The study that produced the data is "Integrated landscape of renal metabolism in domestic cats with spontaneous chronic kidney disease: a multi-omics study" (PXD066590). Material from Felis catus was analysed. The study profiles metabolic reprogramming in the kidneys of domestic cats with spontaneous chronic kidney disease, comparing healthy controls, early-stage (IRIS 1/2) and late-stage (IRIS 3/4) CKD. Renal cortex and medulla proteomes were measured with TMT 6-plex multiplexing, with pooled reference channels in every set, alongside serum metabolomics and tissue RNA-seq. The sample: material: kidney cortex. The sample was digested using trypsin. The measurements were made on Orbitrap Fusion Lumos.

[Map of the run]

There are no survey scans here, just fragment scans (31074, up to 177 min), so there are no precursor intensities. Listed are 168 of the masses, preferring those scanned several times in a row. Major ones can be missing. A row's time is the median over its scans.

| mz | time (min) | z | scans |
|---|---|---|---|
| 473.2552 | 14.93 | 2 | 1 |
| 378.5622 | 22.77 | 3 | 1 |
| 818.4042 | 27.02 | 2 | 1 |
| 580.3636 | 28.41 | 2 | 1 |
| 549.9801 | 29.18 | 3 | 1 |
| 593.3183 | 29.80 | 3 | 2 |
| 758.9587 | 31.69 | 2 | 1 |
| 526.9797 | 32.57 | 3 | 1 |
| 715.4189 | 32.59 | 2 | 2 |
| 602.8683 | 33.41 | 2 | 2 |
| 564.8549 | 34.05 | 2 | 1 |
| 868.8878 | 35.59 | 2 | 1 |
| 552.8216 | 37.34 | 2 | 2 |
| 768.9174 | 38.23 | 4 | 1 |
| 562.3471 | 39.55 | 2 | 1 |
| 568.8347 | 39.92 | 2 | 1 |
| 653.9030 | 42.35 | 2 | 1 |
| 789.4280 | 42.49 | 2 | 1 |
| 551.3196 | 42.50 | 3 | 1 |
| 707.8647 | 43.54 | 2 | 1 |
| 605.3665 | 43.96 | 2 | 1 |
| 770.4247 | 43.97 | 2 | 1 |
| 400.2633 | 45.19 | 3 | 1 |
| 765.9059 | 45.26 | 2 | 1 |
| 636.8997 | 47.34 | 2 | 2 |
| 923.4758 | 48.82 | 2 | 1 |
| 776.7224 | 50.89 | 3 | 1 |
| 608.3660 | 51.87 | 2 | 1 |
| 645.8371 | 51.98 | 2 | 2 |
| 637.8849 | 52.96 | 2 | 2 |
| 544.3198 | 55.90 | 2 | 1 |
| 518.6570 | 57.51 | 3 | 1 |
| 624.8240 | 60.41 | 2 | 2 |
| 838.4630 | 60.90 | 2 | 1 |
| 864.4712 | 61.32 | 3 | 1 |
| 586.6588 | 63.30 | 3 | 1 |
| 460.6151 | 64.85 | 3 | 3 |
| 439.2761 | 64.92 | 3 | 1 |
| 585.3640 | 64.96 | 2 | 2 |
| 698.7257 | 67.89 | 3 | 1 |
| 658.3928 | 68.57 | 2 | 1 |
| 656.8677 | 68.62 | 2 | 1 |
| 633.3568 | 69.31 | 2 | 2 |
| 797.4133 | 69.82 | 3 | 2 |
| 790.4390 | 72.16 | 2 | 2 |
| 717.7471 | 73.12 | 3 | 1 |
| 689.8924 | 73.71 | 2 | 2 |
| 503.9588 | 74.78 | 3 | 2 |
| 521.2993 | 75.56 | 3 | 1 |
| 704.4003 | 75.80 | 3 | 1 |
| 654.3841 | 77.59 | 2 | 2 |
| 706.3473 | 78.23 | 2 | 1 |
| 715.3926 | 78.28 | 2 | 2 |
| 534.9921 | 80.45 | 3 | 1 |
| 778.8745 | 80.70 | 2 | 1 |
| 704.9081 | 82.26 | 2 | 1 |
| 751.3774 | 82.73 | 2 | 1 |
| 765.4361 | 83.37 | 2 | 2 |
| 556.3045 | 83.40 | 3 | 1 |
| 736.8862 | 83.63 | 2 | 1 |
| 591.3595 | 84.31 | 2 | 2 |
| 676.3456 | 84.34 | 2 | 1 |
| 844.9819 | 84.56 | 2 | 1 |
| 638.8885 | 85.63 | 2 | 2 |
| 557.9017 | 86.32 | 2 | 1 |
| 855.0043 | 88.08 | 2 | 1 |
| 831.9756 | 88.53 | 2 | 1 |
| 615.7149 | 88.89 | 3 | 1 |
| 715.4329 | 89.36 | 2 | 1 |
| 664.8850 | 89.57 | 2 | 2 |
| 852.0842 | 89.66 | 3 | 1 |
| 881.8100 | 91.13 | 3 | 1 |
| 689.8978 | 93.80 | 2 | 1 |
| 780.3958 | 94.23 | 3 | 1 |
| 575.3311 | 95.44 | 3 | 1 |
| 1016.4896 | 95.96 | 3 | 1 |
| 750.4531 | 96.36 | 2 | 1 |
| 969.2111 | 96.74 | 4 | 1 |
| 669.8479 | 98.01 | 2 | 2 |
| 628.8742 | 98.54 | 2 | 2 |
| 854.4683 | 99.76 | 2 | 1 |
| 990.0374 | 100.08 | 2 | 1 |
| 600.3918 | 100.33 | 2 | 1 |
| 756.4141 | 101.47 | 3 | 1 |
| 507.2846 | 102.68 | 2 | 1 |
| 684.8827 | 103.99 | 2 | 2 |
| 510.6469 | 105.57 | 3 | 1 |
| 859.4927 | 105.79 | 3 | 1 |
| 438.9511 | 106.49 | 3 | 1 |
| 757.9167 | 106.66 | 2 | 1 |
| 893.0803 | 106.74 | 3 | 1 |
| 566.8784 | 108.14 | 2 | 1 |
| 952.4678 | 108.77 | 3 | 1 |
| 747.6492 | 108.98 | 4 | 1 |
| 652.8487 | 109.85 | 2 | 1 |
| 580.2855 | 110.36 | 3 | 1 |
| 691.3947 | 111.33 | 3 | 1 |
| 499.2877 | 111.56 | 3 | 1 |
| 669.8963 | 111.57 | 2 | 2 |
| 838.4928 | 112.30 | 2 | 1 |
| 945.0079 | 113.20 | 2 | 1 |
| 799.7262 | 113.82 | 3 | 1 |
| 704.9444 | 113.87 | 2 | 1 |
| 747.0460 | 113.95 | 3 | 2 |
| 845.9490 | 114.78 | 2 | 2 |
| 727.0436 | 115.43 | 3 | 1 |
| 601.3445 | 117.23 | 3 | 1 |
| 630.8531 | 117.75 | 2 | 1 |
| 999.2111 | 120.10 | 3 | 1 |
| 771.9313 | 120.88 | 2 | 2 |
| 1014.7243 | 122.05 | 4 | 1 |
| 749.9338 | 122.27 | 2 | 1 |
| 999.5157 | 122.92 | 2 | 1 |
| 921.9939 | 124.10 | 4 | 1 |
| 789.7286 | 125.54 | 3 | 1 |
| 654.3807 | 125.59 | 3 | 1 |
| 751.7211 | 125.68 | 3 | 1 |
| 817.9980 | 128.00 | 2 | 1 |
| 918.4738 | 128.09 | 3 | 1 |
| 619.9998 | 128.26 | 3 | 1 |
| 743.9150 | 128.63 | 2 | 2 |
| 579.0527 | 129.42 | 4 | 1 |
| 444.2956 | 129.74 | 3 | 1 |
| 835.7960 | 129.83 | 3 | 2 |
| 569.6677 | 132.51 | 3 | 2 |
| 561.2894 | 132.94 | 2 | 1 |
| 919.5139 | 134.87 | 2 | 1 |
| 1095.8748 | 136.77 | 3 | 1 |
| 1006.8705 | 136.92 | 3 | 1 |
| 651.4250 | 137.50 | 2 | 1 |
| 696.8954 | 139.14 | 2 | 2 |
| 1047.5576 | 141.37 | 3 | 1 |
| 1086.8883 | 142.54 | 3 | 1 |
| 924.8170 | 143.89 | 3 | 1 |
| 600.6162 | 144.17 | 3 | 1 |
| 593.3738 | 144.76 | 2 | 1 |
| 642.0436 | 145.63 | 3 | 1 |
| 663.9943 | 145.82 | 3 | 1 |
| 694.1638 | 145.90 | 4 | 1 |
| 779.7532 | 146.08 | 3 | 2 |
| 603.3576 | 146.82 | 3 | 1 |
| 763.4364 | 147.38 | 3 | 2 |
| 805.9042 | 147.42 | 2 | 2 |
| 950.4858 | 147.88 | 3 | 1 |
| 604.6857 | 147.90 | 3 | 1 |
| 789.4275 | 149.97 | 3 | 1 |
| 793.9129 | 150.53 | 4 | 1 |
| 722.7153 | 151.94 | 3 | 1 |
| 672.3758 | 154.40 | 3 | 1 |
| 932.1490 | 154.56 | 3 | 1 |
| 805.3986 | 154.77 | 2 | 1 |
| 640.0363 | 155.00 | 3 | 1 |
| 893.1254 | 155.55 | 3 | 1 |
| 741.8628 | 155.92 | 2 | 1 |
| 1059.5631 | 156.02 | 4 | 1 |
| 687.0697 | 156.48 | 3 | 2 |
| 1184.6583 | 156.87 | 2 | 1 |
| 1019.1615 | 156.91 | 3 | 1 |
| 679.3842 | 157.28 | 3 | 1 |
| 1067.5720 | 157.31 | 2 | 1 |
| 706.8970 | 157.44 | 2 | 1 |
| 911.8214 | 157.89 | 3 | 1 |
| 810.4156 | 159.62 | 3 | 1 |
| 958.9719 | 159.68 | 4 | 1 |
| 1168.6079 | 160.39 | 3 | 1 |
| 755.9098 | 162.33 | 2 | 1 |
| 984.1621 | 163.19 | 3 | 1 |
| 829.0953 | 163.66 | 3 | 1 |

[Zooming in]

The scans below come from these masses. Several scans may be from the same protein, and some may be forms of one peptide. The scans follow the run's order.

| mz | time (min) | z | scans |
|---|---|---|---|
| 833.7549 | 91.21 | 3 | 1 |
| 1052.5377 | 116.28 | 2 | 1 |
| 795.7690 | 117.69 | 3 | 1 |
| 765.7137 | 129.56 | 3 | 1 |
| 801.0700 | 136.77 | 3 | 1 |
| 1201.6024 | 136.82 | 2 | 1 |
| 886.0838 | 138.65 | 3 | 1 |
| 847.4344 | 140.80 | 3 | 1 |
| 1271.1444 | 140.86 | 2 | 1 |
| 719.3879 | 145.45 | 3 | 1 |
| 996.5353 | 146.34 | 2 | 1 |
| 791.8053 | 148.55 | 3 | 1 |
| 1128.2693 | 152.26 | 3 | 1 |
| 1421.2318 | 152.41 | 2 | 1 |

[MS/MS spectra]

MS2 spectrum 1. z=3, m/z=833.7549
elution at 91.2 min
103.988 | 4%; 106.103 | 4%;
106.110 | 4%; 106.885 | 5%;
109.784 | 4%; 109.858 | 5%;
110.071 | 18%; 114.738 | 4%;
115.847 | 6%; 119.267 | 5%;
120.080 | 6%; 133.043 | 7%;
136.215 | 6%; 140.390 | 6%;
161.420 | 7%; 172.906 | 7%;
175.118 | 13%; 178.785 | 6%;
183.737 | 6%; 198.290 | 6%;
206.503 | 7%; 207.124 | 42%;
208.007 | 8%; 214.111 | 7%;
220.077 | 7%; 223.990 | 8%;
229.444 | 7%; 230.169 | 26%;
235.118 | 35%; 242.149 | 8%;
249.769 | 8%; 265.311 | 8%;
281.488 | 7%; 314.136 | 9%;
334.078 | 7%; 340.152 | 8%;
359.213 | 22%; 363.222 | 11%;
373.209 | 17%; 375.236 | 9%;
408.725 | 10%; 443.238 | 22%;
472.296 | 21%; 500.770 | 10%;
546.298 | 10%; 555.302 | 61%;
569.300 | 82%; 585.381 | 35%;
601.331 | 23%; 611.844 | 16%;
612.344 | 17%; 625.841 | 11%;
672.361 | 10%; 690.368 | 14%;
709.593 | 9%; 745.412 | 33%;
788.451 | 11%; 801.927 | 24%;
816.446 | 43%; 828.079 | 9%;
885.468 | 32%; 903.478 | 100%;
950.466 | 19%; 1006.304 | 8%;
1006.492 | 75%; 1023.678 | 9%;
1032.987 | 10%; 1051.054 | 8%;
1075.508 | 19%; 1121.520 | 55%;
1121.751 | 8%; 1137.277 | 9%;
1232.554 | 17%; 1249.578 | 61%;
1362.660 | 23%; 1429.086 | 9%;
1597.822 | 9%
Likeliest peptide: [+229.1629]-EIIC[+57.0215]ASPHIQN[+0.9840]GNYAPESIR
Certainty: 0.98
Protein: Sushi domain-containing protein (CFH, A0ABI7ZF47)
Assigned peaks: 903.478 [b6]; 569.300 [b8++]; 1006.492 [y9]; 1249.578 [y11]; 1121.520 [y10]; 816.446 [b5]; 207.124 [internal PH-CO]; 585.381 [b3]; 235.118 [internal PH]; 745.412 [b4]; 885.468 [b6-H2O]; 230.169 [whole tag]; 1362.660 [y12]; 601.331 [y5]; 359.213 [b1]; 472.296 [b2]; 110.071 [imm H]; 1232.554 [y11-NH3]; 175.118 [y1]; 788.451 [a5]; 625.841 [b9++]; 672.361 [y6]; 375.236 [y3]; 314.136 [internal PES]; 828.079 [p-NH3+++]; 242.149 [internal IQ]; 133.043 [imm C(cam)]

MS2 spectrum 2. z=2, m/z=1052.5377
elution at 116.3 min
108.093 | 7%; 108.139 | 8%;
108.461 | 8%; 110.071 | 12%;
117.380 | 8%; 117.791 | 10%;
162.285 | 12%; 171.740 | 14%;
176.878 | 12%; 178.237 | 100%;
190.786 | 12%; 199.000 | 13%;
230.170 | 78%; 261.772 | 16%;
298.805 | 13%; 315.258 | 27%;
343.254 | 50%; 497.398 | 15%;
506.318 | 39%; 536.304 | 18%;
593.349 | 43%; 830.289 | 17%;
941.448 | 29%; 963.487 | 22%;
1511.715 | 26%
Likeliest peptide: [+229.1629]-LYSPTGDTVEFEC[+57.0215]K[+229.1629]
Certainty: 0.90
Protein: Sushi domain-containing protein (CFH, A0ABI7ZF47)
Assigned peaks: 230.170 [whole tag]; 343.254 [b1]; 593.349 [b3]; 506.318 [b2]; 941.448 [y5]; 315.258 [a1]; 1511.715 [y11]; 963.487 [b7]; 536.304 [y2]

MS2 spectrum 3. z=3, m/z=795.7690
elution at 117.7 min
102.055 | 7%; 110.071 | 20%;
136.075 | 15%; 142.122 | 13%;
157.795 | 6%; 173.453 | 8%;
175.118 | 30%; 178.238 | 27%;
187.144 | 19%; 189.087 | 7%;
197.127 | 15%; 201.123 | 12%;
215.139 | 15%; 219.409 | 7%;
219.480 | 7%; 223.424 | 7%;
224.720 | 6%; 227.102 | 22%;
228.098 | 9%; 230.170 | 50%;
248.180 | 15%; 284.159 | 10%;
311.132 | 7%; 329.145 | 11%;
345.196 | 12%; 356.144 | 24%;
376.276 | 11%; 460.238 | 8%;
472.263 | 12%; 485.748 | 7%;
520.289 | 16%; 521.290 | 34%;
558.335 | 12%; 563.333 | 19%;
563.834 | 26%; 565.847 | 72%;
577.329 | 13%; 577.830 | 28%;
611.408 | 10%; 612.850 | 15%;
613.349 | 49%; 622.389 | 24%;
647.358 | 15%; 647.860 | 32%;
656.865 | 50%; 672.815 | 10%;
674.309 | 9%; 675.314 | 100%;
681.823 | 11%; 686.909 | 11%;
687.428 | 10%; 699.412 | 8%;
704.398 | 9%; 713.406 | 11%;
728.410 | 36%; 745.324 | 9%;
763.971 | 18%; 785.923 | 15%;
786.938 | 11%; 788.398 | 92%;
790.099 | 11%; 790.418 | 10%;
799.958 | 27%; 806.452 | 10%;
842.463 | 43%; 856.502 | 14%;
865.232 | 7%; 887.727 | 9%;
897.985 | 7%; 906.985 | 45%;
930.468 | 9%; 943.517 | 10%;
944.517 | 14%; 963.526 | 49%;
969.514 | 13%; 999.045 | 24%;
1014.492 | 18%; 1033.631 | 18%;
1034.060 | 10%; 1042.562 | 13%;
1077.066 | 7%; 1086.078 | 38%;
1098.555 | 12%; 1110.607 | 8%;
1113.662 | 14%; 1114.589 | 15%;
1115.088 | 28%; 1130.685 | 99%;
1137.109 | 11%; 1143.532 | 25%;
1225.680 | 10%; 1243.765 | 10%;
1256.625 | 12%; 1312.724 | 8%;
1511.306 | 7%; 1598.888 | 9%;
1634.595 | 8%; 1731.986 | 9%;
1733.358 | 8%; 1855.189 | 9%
Likeliest peptide: LTSSALELDK[+229.1629]EYTFGQVVR
Certainty: 0.99
Protein: Sushi domain-containing protein (CFH, A0ABI7ZF47)
Assigned peaks: 230.170 [whole tag]; 963.526 [y14++]; 906.985 [y13++]; 842.463 [y12++]; 1086.078 [y17++]; 728.410 [y10++]; 175.118 [y1]; 999.045 [y15++]; 187.144 [a2]; 197.127 [b2-H2O]; 785.923 [y11++]; 215.139 [b2]; 136.075 [imm Y]; 1042.562 [y16++]; 969.514 [y8]; 558.335 [y5]; 1098.555 [y9]; 790.418 [b12++]; 806.452 [y7]; 284.159 [b3-H2O]; 930.468 [b9]; 460.238 [b5]; 897.985 [y13-H2O++]; 1077.066 [y17-H2O++]; 102.055 [imm E]

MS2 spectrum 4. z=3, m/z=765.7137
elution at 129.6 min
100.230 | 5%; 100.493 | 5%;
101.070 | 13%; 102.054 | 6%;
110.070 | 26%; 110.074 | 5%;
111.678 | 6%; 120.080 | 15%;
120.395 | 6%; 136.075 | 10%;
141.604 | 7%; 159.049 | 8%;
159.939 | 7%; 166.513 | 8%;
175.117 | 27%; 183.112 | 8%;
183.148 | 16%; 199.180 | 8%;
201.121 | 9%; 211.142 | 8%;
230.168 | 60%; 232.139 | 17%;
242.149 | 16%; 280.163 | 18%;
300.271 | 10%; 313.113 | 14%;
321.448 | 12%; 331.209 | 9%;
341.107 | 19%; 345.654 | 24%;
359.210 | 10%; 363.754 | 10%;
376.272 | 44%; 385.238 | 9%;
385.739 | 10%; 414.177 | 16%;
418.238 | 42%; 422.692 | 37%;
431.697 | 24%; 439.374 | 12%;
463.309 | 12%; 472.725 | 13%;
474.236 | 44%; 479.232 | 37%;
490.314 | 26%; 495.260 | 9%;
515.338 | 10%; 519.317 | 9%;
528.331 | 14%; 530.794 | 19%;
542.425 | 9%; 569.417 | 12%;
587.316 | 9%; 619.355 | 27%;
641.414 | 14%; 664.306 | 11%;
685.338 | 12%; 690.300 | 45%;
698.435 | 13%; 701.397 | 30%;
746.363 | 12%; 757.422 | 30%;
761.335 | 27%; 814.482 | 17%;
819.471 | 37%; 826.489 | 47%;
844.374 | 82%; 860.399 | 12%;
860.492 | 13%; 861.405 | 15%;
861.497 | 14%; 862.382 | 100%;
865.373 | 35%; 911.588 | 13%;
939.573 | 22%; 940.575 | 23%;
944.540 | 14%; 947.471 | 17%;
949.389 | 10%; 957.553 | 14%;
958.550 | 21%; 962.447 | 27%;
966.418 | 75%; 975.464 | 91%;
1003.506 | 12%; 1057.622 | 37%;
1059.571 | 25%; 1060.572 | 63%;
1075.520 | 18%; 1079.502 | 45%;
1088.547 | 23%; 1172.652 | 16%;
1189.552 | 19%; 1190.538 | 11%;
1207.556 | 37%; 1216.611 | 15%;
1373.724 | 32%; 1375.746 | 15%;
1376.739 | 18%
Likeliest peptide: [+229.1629]-AC[+57.0215]NDATLIQITSNMDSVGR
Certainty: 0.99
Protein: G protein subunit beta 4 (GNB4, A0ABI7Z5G8)
Assigned peaks: 862.382 [b6]; 975.464 [b7]; 844.374 [b6-H2O]; 966.418 [y9]; 230.168 [whole tag]; 1079.502 [y10]; 690.300 [b4]; 418.238 [y4]; 1207.556 [y11]; 865.373 [y8]; 761.335 [b5]; 175.117 [y1]; 1088.547 [b8]; 1189.552 [y11-H2O]; 947.471 [a7]; 232.139 [y2]; 1216.611 [b9]; 101.070 [imm Q]; 1190.538 [y11-NH3]; 664.306 [y6]; 949.389 [y9-NH3]

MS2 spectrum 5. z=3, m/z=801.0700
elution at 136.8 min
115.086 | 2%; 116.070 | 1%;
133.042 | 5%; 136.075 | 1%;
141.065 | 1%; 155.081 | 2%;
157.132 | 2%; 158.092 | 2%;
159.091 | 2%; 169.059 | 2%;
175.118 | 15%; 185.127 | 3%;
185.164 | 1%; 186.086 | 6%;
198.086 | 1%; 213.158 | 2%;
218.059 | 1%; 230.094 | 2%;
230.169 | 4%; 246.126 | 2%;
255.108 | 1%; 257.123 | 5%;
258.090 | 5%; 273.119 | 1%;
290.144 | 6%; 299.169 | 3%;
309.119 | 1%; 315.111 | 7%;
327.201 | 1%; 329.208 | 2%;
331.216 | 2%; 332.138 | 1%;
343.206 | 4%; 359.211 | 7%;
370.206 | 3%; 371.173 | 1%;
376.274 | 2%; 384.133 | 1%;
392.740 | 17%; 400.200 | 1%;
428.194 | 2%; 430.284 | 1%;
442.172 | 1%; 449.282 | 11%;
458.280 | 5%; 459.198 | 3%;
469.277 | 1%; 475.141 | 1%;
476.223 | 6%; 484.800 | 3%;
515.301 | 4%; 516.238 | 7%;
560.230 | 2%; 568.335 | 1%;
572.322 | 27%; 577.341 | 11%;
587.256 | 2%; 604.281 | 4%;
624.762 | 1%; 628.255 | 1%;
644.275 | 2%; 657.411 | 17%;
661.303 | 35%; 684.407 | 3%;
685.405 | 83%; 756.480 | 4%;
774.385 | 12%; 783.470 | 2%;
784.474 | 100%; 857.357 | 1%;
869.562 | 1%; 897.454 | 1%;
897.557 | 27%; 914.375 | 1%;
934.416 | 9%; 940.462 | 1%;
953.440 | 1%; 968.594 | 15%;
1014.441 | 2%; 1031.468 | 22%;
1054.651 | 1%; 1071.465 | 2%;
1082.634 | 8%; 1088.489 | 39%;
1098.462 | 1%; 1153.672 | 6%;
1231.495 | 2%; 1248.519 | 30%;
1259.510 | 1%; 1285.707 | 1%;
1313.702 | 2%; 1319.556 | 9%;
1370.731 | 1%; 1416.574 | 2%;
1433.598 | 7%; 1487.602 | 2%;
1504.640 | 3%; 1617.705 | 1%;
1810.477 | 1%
Likeliest peptide: [+229.1629]-EVGGIVLANAC[+57.0215]GPC[+57.0215]IGQWDR
Certainty: 0.99
Protein: Aconitate hydratase, mitochondrial (ACO2, A0ABI8ADN6)
Assigned peaks: 784.474 [b6]; 685.405 [b5]; 1088.489 [y9]; 661.303 [y5]; 1248.519 [y10]; 572.322 [b4]; 897.557 [b7]; 1031.468 [y8]; 657.411 [a5]; 175.118 [y1]; 968.594 [b8]; 774.385 [y6]; 1319.556 [y11]; 934.416 [y7]; 1082.634 [b9]; 315.111 [internal C[+57.0215]GP]; 359.211 [b1]; 516.238 [y8++]; 1433.598 [y12]; 290.144 [y2]; 476.223 [y3]; 186.086 [internal AN]; 1153.672 [b10]; 258.090 [internal PC[+57.0215]]; 257.123 [internal ANA]; 133.042 [imm C(cam)]; 458.280 [b2]; 756.480 [a6]; 604.281 [y4]; 515.301 [b3]; 230.169 [whole tag]; 299.169 [internal LAN]; 1504.640 [y13]; 370.206 [internal LANA]; 185.127 [internal LA]; 459.198 [y3-NH3]; 158.092 [y1-NH3]; 644.275 [y5-NH3]; 1313.702 [b11]; 1071.465 [y9-NH3]; 1416.574 [y12-NH3]; 230.094 [internal PC[+57.0215]-CO]; 213.158 [internal IV]; 1231.495 [y10-NH3]; 1487.602 [y13-NH3]; 159.091 [imm W]; 1014.441 [y8-NH3]; 428.194 [internal GPC[+57.0215]I]; 587.256 [y4-NH3]; 331.216 [a1]; 157.132 [internal LA-CO]; 155.081 [internal GP]; 869.562 [a7]; 430.284 [a2]; 273.119 [y2-NH3]; 371.173 [internal PC[+57.0215]I]; 1370.731 [b12]; 624.762 [y10++]; 327.201 [internal VGGI]; 218.059 [internal C[+57.0215]G]; 1617.705 [y14]; 475.141 [internal C[+57.0215]GPC[+57.0215]]; 1285.707 [a11]; 185.164 [internal IV-CO]

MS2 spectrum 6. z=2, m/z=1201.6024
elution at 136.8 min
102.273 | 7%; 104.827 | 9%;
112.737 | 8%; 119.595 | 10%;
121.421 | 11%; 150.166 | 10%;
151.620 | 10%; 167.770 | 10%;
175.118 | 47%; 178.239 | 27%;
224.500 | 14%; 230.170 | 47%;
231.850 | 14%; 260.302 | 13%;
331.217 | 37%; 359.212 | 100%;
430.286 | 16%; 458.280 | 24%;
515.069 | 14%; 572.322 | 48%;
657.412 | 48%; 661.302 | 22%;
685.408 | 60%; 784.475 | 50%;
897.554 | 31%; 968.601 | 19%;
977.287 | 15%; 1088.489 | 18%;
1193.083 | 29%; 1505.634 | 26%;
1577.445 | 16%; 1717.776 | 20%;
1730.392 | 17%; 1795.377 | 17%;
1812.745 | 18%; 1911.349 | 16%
Likeliest peptide: [+229.1629]-EVGGIVLANAC[+57.0215]GPC[+57.0215]IGQWDR via the M+1 peak
Certainty: 0.98
Protein: Aconitate hydratase, mitochondrial (ACO2, A0ABI8ADN6)
Assigned peaks: 359.212 [b1]; 685.408 [b5]; 784.475 [b6]; 657.412 [a5]; 572.322 [b4]; 175.118 [y1]; 230.170 [whole tag]; 331.217 [a1]; 897.554 [b7]; 458.280 [b2]; 661.302 [y5]; 968.601 [b8]; 1088.489 [y9]; 430.286 [a2]

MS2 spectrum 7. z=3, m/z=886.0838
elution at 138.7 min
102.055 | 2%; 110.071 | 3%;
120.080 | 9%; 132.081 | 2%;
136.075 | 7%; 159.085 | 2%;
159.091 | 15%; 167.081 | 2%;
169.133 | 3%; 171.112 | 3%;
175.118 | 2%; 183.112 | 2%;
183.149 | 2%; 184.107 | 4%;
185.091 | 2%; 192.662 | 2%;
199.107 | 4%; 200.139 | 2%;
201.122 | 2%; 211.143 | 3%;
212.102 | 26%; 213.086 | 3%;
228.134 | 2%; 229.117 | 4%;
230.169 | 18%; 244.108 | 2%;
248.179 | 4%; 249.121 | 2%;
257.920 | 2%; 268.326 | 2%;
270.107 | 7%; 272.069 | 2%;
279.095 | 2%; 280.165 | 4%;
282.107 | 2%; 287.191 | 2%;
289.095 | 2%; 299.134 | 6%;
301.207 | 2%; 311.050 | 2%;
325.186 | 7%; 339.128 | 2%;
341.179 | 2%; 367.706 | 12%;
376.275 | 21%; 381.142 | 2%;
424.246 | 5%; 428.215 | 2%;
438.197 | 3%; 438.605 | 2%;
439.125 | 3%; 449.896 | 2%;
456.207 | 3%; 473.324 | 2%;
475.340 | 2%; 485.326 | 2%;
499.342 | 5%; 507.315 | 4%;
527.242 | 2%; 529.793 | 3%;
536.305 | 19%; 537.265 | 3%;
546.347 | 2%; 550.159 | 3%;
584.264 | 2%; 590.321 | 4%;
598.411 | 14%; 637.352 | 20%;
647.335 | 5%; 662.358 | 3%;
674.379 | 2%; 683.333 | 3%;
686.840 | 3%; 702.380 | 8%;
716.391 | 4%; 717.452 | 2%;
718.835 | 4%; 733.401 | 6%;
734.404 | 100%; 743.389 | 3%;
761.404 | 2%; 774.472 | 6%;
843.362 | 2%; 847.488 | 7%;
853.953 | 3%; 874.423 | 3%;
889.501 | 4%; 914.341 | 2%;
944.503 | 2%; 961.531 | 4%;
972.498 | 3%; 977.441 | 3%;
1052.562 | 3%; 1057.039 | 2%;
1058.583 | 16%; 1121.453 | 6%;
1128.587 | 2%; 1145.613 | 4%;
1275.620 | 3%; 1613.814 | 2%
Likeliest peptide: VGPDSVQC[+57.0215]YDFGWSPNLPTC[+57.0215]K[+229.1629]
Certainty: 0.99
Protein: Sushi domain-containing protein (CFH, A0ABI7ZF47)
Assigned peaks: 734.404 [y4]; 212.102 [internal PN]; 376.275 [y1]; 637.352 [y3]; 536.305 [y2]; 230.169 [whole tag]; 1058.583 [y7]; 159.091 [imm W]; 367.706 [y4++]; 120.080 [imm F]; 325.186 [internal PNL]; 136.075 [imm Y]; 270.107 [internal GPD]; 847.488 [y5]; 299.134 [internal SPN]; 1121.453 [b10]; 424.246 [y5++]; 184.107 [internal PN-CO]; 1145.613 [y8]; 716.391 [y4-H2O]; 961.531 [y6]; 199.107 [internal PT]; 456.207 [b5]; 213.086 [internal PD]; 529.793 [y7++]; 683.333 [b7]; 171.112 [internal PT-CO]; 438.197 [b5-H2O]; 211.143 [internal LP]; 537.265 [b6-H2O]; 439.125 [internal C[+57.0215]YD]; 1128.587 [y8-NH3]; 200.139 [internal VQ-CO]; 843.362 [b8]; 244.108 [internal GW]; 228.134 [internal VQ]; 944.503 [y6-NH3]; 289.095 [internal QC[+57.0215]]; 527.242 [internal PDSVQ]; 428.215 [a5]; 167.081 [internal SP-H2O]; 185.091 [internal SP]; 279.095 [internal YD]; 183.149 [internal LP-CO]

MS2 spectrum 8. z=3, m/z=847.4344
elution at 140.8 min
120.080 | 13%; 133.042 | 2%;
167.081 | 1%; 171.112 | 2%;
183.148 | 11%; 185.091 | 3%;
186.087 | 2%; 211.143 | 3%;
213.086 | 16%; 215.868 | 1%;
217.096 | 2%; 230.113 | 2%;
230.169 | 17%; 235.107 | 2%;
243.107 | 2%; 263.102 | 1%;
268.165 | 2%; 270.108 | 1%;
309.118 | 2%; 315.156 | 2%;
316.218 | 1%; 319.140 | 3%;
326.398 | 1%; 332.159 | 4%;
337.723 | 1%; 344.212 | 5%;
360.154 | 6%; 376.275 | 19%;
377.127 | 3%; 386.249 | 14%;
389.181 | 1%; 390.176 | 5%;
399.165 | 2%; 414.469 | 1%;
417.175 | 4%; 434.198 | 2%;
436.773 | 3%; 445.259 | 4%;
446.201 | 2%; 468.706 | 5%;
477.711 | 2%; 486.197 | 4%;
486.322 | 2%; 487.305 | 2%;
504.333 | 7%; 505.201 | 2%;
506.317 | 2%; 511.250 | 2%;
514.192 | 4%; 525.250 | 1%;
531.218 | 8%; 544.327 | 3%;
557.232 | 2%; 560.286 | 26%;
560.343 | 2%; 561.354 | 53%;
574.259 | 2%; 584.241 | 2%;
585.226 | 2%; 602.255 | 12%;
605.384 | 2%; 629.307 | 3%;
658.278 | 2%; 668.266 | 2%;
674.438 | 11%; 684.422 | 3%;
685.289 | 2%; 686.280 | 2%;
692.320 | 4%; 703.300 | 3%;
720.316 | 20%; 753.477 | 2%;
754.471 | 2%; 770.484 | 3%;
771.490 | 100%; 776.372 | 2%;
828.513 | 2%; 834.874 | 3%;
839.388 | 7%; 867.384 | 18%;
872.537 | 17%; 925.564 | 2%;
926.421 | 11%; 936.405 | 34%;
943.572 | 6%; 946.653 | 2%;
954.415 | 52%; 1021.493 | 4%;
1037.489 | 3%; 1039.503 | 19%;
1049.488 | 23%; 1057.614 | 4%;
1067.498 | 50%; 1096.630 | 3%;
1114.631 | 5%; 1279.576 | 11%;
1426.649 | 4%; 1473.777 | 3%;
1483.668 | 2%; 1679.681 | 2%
Likeliest peptide: [+229.1629]-NTDC[+57.0215]FSLPDFGNATPIGQK[+229.1629]
Certainty: 0.99
Protein: Sushi domain-containing protein (CFH, A0ABI7ZF47)
Assigned peaks: 771.490 [y5]; 561.354 [y3]; 954.415 [b6]; 1067.498 [b7]; 936.405 [b6-H2O]; 560.286 [b3]; 1049.488 [b7-H2O]; 720.316 [b4]; 376.275 [y1]; 1039.503 [y17-H2O++]; 867.384 [b5]; 230.169 [whole tag]; 872.537 [y6]; 213.086 [internal PD]; 386.249 [y5++]; 120.080 [imm F]; 602.255 [internal PDFGNA]; 183.148 [internal LP-CO]; 674.438 [y4]; 1279.576 [b9]; 926.421 [a6]; 531.218 [internal PDFGN]; 839.388 [a5]; 504.333 [y2]; 943.572 [y7]; 360.154 [internal PDF]; 390.176 [internal FGNA]; 344.212 [b1]; 1114.631 [y9]; 417.175 [internal PDFG]; 1057.614 [y8]; 692.320 [a4]; 445.259 [b2]; 1426.649 [b10]; 211.143 [internal LP]; 319.140 [internal FGN]; 544.327 [y3-NH3]; 1473.777 [y12]; 436.773 [y6++]; 185.091 [internal PD-CO]; 1096.630 [y9-H2O]; 217.096 [internal FS-H2O]; 925.564 [y7-H2O]; 487.305 [y2-NH3]; 243.107 [internal GNA]; 1483.668 [b11]; 186.087 [internal NA]; 268.165 [internal PIG]; 133.042 [imm C(cam)]; 235.107 [internal FS]; 486.322 [y2-H2O]; 171.112 [internal IG]; 337.723 [y4++]; 316.218 [a1]; 263.102 [internal DF]

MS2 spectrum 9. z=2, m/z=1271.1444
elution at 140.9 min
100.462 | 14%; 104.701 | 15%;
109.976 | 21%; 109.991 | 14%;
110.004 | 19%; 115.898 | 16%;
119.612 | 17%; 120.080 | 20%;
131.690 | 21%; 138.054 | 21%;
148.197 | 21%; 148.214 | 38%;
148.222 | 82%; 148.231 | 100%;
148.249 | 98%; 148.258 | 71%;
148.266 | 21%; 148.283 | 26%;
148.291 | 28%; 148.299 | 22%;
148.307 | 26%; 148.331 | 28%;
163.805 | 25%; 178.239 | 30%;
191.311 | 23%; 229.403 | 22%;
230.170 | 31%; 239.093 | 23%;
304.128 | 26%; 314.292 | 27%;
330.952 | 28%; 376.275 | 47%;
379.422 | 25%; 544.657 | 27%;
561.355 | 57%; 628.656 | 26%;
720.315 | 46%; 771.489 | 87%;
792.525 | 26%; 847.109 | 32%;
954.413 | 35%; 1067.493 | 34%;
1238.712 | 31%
Likeliest peptide: [+229.1629]-NTDC[+57.0215]FSLPDFGNATPIGQK[+229.1629] via the M+1 peak
Certainty: 0.75
Competing matches: other - 0.25
Protein: Sushi domain-containing protein (CFH, A0ABI7ZF47), if the peptide is right
Assigned peaks: 771.489 [y5]; 561.355 [y3]; 376.275 [y1]; 720.315 [b4]; 954.413 [b6]; 1067.493 [b7]; 230.170 [whole tag]; 120.080 [imm F]

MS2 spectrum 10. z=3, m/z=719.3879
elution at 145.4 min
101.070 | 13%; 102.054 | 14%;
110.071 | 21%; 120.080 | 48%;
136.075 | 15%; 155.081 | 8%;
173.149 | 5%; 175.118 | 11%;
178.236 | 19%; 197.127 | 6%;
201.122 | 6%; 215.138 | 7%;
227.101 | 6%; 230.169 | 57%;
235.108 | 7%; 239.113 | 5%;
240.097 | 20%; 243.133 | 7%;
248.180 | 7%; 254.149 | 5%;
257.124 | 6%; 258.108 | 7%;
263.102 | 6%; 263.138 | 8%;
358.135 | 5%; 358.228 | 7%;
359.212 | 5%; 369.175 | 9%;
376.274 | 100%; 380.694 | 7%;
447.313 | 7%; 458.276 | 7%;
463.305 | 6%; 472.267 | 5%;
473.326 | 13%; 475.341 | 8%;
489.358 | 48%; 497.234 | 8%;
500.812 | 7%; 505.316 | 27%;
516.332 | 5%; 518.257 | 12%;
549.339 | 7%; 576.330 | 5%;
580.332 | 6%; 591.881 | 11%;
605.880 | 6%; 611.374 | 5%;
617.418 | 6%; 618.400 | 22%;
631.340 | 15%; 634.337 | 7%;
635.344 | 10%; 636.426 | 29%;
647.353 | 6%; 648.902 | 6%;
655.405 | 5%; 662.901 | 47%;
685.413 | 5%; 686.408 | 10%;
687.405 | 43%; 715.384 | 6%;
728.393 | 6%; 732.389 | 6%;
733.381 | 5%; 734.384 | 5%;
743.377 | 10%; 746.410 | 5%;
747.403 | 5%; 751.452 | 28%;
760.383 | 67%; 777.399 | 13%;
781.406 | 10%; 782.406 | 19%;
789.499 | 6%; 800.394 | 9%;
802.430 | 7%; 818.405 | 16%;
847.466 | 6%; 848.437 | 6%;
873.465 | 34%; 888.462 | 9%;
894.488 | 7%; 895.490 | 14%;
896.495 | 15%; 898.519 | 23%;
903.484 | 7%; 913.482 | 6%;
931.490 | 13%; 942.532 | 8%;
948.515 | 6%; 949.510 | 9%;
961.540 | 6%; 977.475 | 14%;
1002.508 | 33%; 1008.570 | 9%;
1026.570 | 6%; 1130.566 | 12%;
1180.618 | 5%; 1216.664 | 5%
Likeliest peptide: [+229.1629]-QC[+57.0215]IELEQQFDFLK[+229.1629]
Certainty: 0.99
Protein: Transcription factor CBF/NF-Y/archaeal histone domain-containing protein (DRAP1, A0ABI7ZSZ1)
Assigned peaks: 376.274 [y1]; 760.383 [b4]; 230.169 [whole tag]; 489.358 [y2]; 120.080 [imm F]; 873.465 [b5]; 1002.508 [b6]; 636.426 [y3]; 751.452 [y4]; 898.519 [y5]; 631.340 [b3]; 102.054 [imm E]; 101.070 [imm Q]; 1130.566 [b7]; 518.257 [b2]; 1008.570 [y6-H2O]; 358.228 [b1]; 1026.570 [y6]; 732.389 [a4]

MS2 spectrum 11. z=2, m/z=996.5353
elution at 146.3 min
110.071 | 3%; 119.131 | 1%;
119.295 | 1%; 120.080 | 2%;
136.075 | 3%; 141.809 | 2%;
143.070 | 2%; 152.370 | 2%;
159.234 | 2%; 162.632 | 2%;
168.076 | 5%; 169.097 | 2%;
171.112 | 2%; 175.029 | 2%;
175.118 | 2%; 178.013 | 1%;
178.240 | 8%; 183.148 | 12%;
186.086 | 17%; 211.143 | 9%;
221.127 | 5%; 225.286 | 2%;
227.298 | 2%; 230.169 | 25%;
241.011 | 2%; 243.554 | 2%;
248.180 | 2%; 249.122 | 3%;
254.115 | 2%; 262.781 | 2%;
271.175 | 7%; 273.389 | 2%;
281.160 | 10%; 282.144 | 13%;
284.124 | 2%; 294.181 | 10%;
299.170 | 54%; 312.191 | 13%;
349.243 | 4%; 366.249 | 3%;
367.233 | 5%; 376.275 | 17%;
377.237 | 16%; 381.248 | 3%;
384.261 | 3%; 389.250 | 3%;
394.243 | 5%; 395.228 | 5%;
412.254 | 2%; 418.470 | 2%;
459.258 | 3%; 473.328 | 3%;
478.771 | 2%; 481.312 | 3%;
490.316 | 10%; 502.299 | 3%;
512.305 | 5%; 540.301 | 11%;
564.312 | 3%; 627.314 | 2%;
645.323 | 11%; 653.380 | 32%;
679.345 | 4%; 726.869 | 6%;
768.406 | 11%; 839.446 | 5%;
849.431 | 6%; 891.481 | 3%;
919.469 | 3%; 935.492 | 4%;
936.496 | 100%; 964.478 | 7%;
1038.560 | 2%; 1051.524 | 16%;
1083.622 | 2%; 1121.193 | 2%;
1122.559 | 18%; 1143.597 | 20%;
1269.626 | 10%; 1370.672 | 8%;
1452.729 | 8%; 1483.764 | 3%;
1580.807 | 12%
Likeliest peptide: QGLLPLTFADPADYNK[+229.1629]
Certainty: 0.99
Protein: Aconitate hydratase, mitochondrial (ACO2, A0ABI8ADN6)
Assigned peaks: 936.496 [y6]; 299.170 [b3]; 653.380 [y3]; 230.169 [whole tag]; 1122.559 [y8]; 376.275 [y1]; 186.086 [b2]; 1051.524 [y7]; 312.191 [internal PLT]; 282.144 [b3-NH3]; 1580.807 [y12]; 183.148 [internal LP-CO]; 645.323 [internal PLTFAD]; 768.406 [y4]; 281.160 [b3-H2O]; 490.316 [y2]; 1269.626 [y9]; 294.181 [internal PLT-H2O]; 211.143 [internal LP]; 1370.672 [y10]; 271.175 [a3]; 221.127 [internal TF-CO]; 839.446 [y5]; 168.076 [b2-H2O]; 394.243 [b4-H2O]; 395.228 [b4-NH3]; 249.122 [internal TF]; 919.469 [y6-NH3]; 136.075 [imm Y]; 459.258 [internal PLTF]; 384.261 [a4]; 1483.764 [y11]; 381.248 [internal GLLP]; 284.124 [internal ADP]; 1038.560 [b10-H2O]; 412.254 [b4]; 169.097 [internal PA]; 171.112 [internal GL]; 120.080 [imm F]

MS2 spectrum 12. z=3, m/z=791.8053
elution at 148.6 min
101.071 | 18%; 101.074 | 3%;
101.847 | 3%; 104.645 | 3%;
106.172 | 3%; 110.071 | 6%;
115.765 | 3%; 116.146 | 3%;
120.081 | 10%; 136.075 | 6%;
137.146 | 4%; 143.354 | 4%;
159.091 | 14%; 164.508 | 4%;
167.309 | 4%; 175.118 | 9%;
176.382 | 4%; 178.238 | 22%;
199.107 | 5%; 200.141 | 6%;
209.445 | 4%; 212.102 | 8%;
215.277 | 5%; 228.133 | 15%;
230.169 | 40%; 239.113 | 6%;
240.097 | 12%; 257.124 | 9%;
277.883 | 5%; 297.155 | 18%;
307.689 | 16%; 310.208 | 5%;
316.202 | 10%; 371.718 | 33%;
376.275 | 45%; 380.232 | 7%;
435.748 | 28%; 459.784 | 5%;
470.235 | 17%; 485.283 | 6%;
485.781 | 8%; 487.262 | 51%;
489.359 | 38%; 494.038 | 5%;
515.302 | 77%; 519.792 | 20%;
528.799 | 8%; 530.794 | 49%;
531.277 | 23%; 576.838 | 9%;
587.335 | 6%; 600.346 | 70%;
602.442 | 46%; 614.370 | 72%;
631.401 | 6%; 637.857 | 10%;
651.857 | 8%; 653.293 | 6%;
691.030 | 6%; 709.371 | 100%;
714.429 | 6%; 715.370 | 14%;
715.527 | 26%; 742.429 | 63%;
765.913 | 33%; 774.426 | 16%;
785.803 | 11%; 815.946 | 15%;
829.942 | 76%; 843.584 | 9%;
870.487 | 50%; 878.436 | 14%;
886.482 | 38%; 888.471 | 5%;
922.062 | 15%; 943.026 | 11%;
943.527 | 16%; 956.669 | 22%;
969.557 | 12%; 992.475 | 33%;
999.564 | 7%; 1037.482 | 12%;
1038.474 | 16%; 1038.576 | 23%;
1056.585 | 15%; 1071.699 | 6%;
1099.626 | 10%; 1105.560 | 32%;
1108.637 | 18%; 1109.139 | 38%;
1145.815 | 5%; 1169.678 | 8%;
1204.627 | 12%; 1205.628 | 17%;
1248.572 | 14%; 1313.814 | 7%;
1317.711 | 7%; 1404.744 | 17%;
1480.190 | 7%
Likeliest peptide: [+229.1629]-WDGK[+229.1629]DLEDLQILIK[+229.1629]
Certainty: 0.99
Protein: Aconitate hydratase, mitochondrial (ACO2, A0ABI8ADN6)
Assigned peaks: 709.371 [b8++]; 829.942 [b10++]; 530.794 [b5++]; 602.442 [y3]; 376.275 [y1]; 230.169 [whole tag]; 886.482 [b11++]; 489.359 [y2]; 765.913 [b9++]; 715.527 [y4]; 531.277 [b2]; 956.669 [y6]; 101.071 [imm Q]; 943.527 [b12++ M+1]; 922.062 [y12++]; 159.091 [imm W]; 943.026 [b12++]; 785.803 [p-H2O+++]; 843.584 [y5]; 651.857 [b7++]; 1313.814 [y9]; 999.564 [b13++]; 587.335 [b6++]; 1071.699 [y7]

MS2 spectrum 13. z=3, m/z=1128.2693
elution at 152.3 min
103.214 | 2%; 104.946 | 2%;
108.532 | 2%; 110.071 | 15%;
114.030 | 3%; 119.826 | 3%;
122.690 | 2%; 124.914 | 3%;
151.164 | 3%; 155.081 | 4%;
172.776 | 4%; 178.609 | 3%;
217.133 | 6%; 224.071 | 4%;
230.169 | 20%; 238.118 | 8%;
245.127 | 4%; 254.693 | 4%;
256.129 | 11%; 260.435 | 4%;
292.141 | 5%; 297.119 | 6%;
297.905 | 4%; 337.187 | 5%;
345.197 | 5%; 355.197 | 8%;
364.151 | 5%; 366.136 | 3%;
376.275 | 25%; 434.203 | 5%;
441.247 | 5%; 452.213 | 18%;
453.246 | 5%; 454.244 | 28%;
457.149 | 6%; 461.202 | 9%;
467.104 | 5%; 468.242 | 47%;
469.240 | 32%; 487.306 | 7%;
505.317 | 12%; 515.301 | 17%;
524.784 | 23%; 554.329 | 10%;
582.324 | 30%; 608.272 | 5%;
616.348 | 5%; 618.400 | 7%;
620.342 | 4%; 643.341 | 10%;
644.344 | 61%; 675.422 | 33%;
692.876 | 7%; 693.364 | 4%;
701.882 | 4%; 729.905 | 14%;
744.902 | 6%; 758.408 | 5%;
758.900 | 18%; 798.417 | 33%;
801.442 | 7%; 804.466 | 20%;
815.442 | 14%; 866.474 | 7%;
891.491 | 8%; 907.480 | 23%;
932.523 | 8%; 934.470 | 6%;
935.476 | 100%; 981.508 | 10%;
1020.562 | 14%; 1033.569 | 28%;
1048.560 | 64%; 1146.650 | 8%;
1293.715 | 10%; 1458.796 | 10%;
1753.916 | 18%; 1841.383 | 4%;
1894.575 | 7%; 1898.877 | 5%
Likeliest peptide: [+229.1629]-DGIEPGHIPGTVNIPFTDFLTQEGLEK[+229.1629]
Certainty: 0.99
Protein: Sulfurtransferase (A0ABI7XSB2)
Assigned peaks: 935.476 [b7]; 1048.560 [b8]; 644.344 [b4]; 468.242 [b7++]; 675.422 [y4]; 798.417 [b6]; 469.240 [internal PGTVN]; 582.324 [internal PGTVNI]; 1033.569 [y7]; 376.275 [y1]; 907.480 [a7]; 524.784 [b8++]; 804.466 [y5]; 230.169 [whole tag]; 1753.916 [y13]; 758.900 [b13++]; 515.301 [b3]; 110.071 [imm H]; 815.442 [b14++]; 1020.562 [a8]; 505.317 [y2]; 256.129 [internal PGT]; 643.341 [b11-H2O++]; 1293.715 [y9]; 461.202 [internal PFTD]; 1146.650 [y8]; 932.523 [y6]; 355.197 [internal PGTV]; 238.118 [internal PGT-H2O]; 487.306 [a3]; 692.876 [b12-H2O++]; 618.400 [y3]; 217.133 [internal PF-CO]; 345.197 [b1]; 608.272 [internal PFTDF]; 616.348 [a4]; 364.151 [internal FTD]; 292.141 [internal PGH]; 155.081 [internal PG]; 245.127 [internal PF]; 701.882 [b12++]

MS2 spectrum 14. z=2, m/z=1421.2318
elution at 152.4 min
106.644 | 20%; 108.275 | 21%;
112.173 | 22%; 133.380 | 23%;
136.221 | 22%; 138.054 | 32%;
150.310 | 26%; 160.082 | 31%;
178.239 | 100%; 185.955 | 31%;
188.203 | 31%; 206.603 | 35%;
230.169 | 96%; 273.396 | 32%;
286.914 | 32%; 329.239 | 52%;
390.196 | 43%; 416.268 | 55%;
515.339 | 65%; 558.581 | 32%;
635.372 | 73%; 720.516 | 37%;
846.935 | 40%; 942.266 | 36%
Likeliest peptide: no confident match

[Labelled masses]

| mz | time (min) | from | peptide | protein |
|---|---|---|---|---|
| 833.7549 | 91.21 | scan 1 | [+229.1629]-EIIC[+57.0215]ASPHIQN[+0.9840]GNYAPESIR | CFH |
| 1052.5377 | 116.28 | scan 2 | [+229.1629]-LYSPTGDTVEFEC[+57.0215]K[+229.1629] | CFH |
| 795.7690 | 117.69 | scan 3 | LTSSALELDK[+229.1629]EYTFGQVVR | CFH |
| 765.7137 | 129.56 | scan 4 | [+229.1629]-AC[+57.0215]NDATLIQITSNMDSVGR | GNB4 |
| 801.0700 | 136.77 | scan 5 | [+229.1629]-EVGGIVLANAC[+57.0215]GPC[+57.0215]IGQWDR | ACO2 |
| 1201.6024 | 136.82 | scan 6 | [+229.1629]-EVGGIVLANAC[+57.0215]GPC[+57.0215]IGQWDR via the M+1 peak | ACO2 |
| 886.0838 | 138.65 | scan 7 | VGPDSVQC[+57.0215]YDFGWSPNLPTC[+57.0215]K[+229.1629] | CFH |
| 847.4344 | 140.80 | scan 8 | [+229.1629]-NTDC[+57.0215]FSLPDFGNATPIGQK[+229.1629] | CFH |
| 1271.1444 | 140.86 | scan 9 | [+229.1629]-NTDC[+57.0215]FSLPDFGNATPIGQK[+229.1629] via the M+1 peak (uncertain) | CFH, if the peptide is right |
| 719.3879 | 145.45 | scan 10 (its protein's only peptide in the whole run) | [+229.1629]-QC[+57.0215]IELEQQFDFLK[+229.1629] | DRAP1 (rests on one peptide) |
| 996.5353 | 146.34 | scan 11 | QGLLPLTFADPADYNK[+229.1629] | ACO2 |
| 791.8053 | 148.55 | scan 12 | [+229.1629]-WDGK[+229.1629]DLEDLQILIK[+229.1629] | ACO2 |
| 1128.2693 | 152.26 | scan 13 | [+229.1629]-DGIEPGHIPGTVNIPFTDFLTQEGLEK[+229.1629] | Sulfurtransferase (A0ABI7XSB2) |
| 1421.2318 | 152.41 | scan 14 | not assigned | - |

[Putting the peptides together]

- Scans 1, 2, 3, 7 and 8: 5 peptides of Sushi domain-containing protein (CFH, A0ABI7ZF47). These scans cover residues 157-175, 264-283, 603-623, 993-1011 and 1137-1150 of its 1181 residues. Scan 9 may belong here too.
- Scans 5, 6, 11 and 12: 3 peptides of Aconitate hydratase, mitochondrial (ACO2, A0ABI8ADN6). These scans cover residues 445-464, 581-594 and 709-724 of its 788 residues.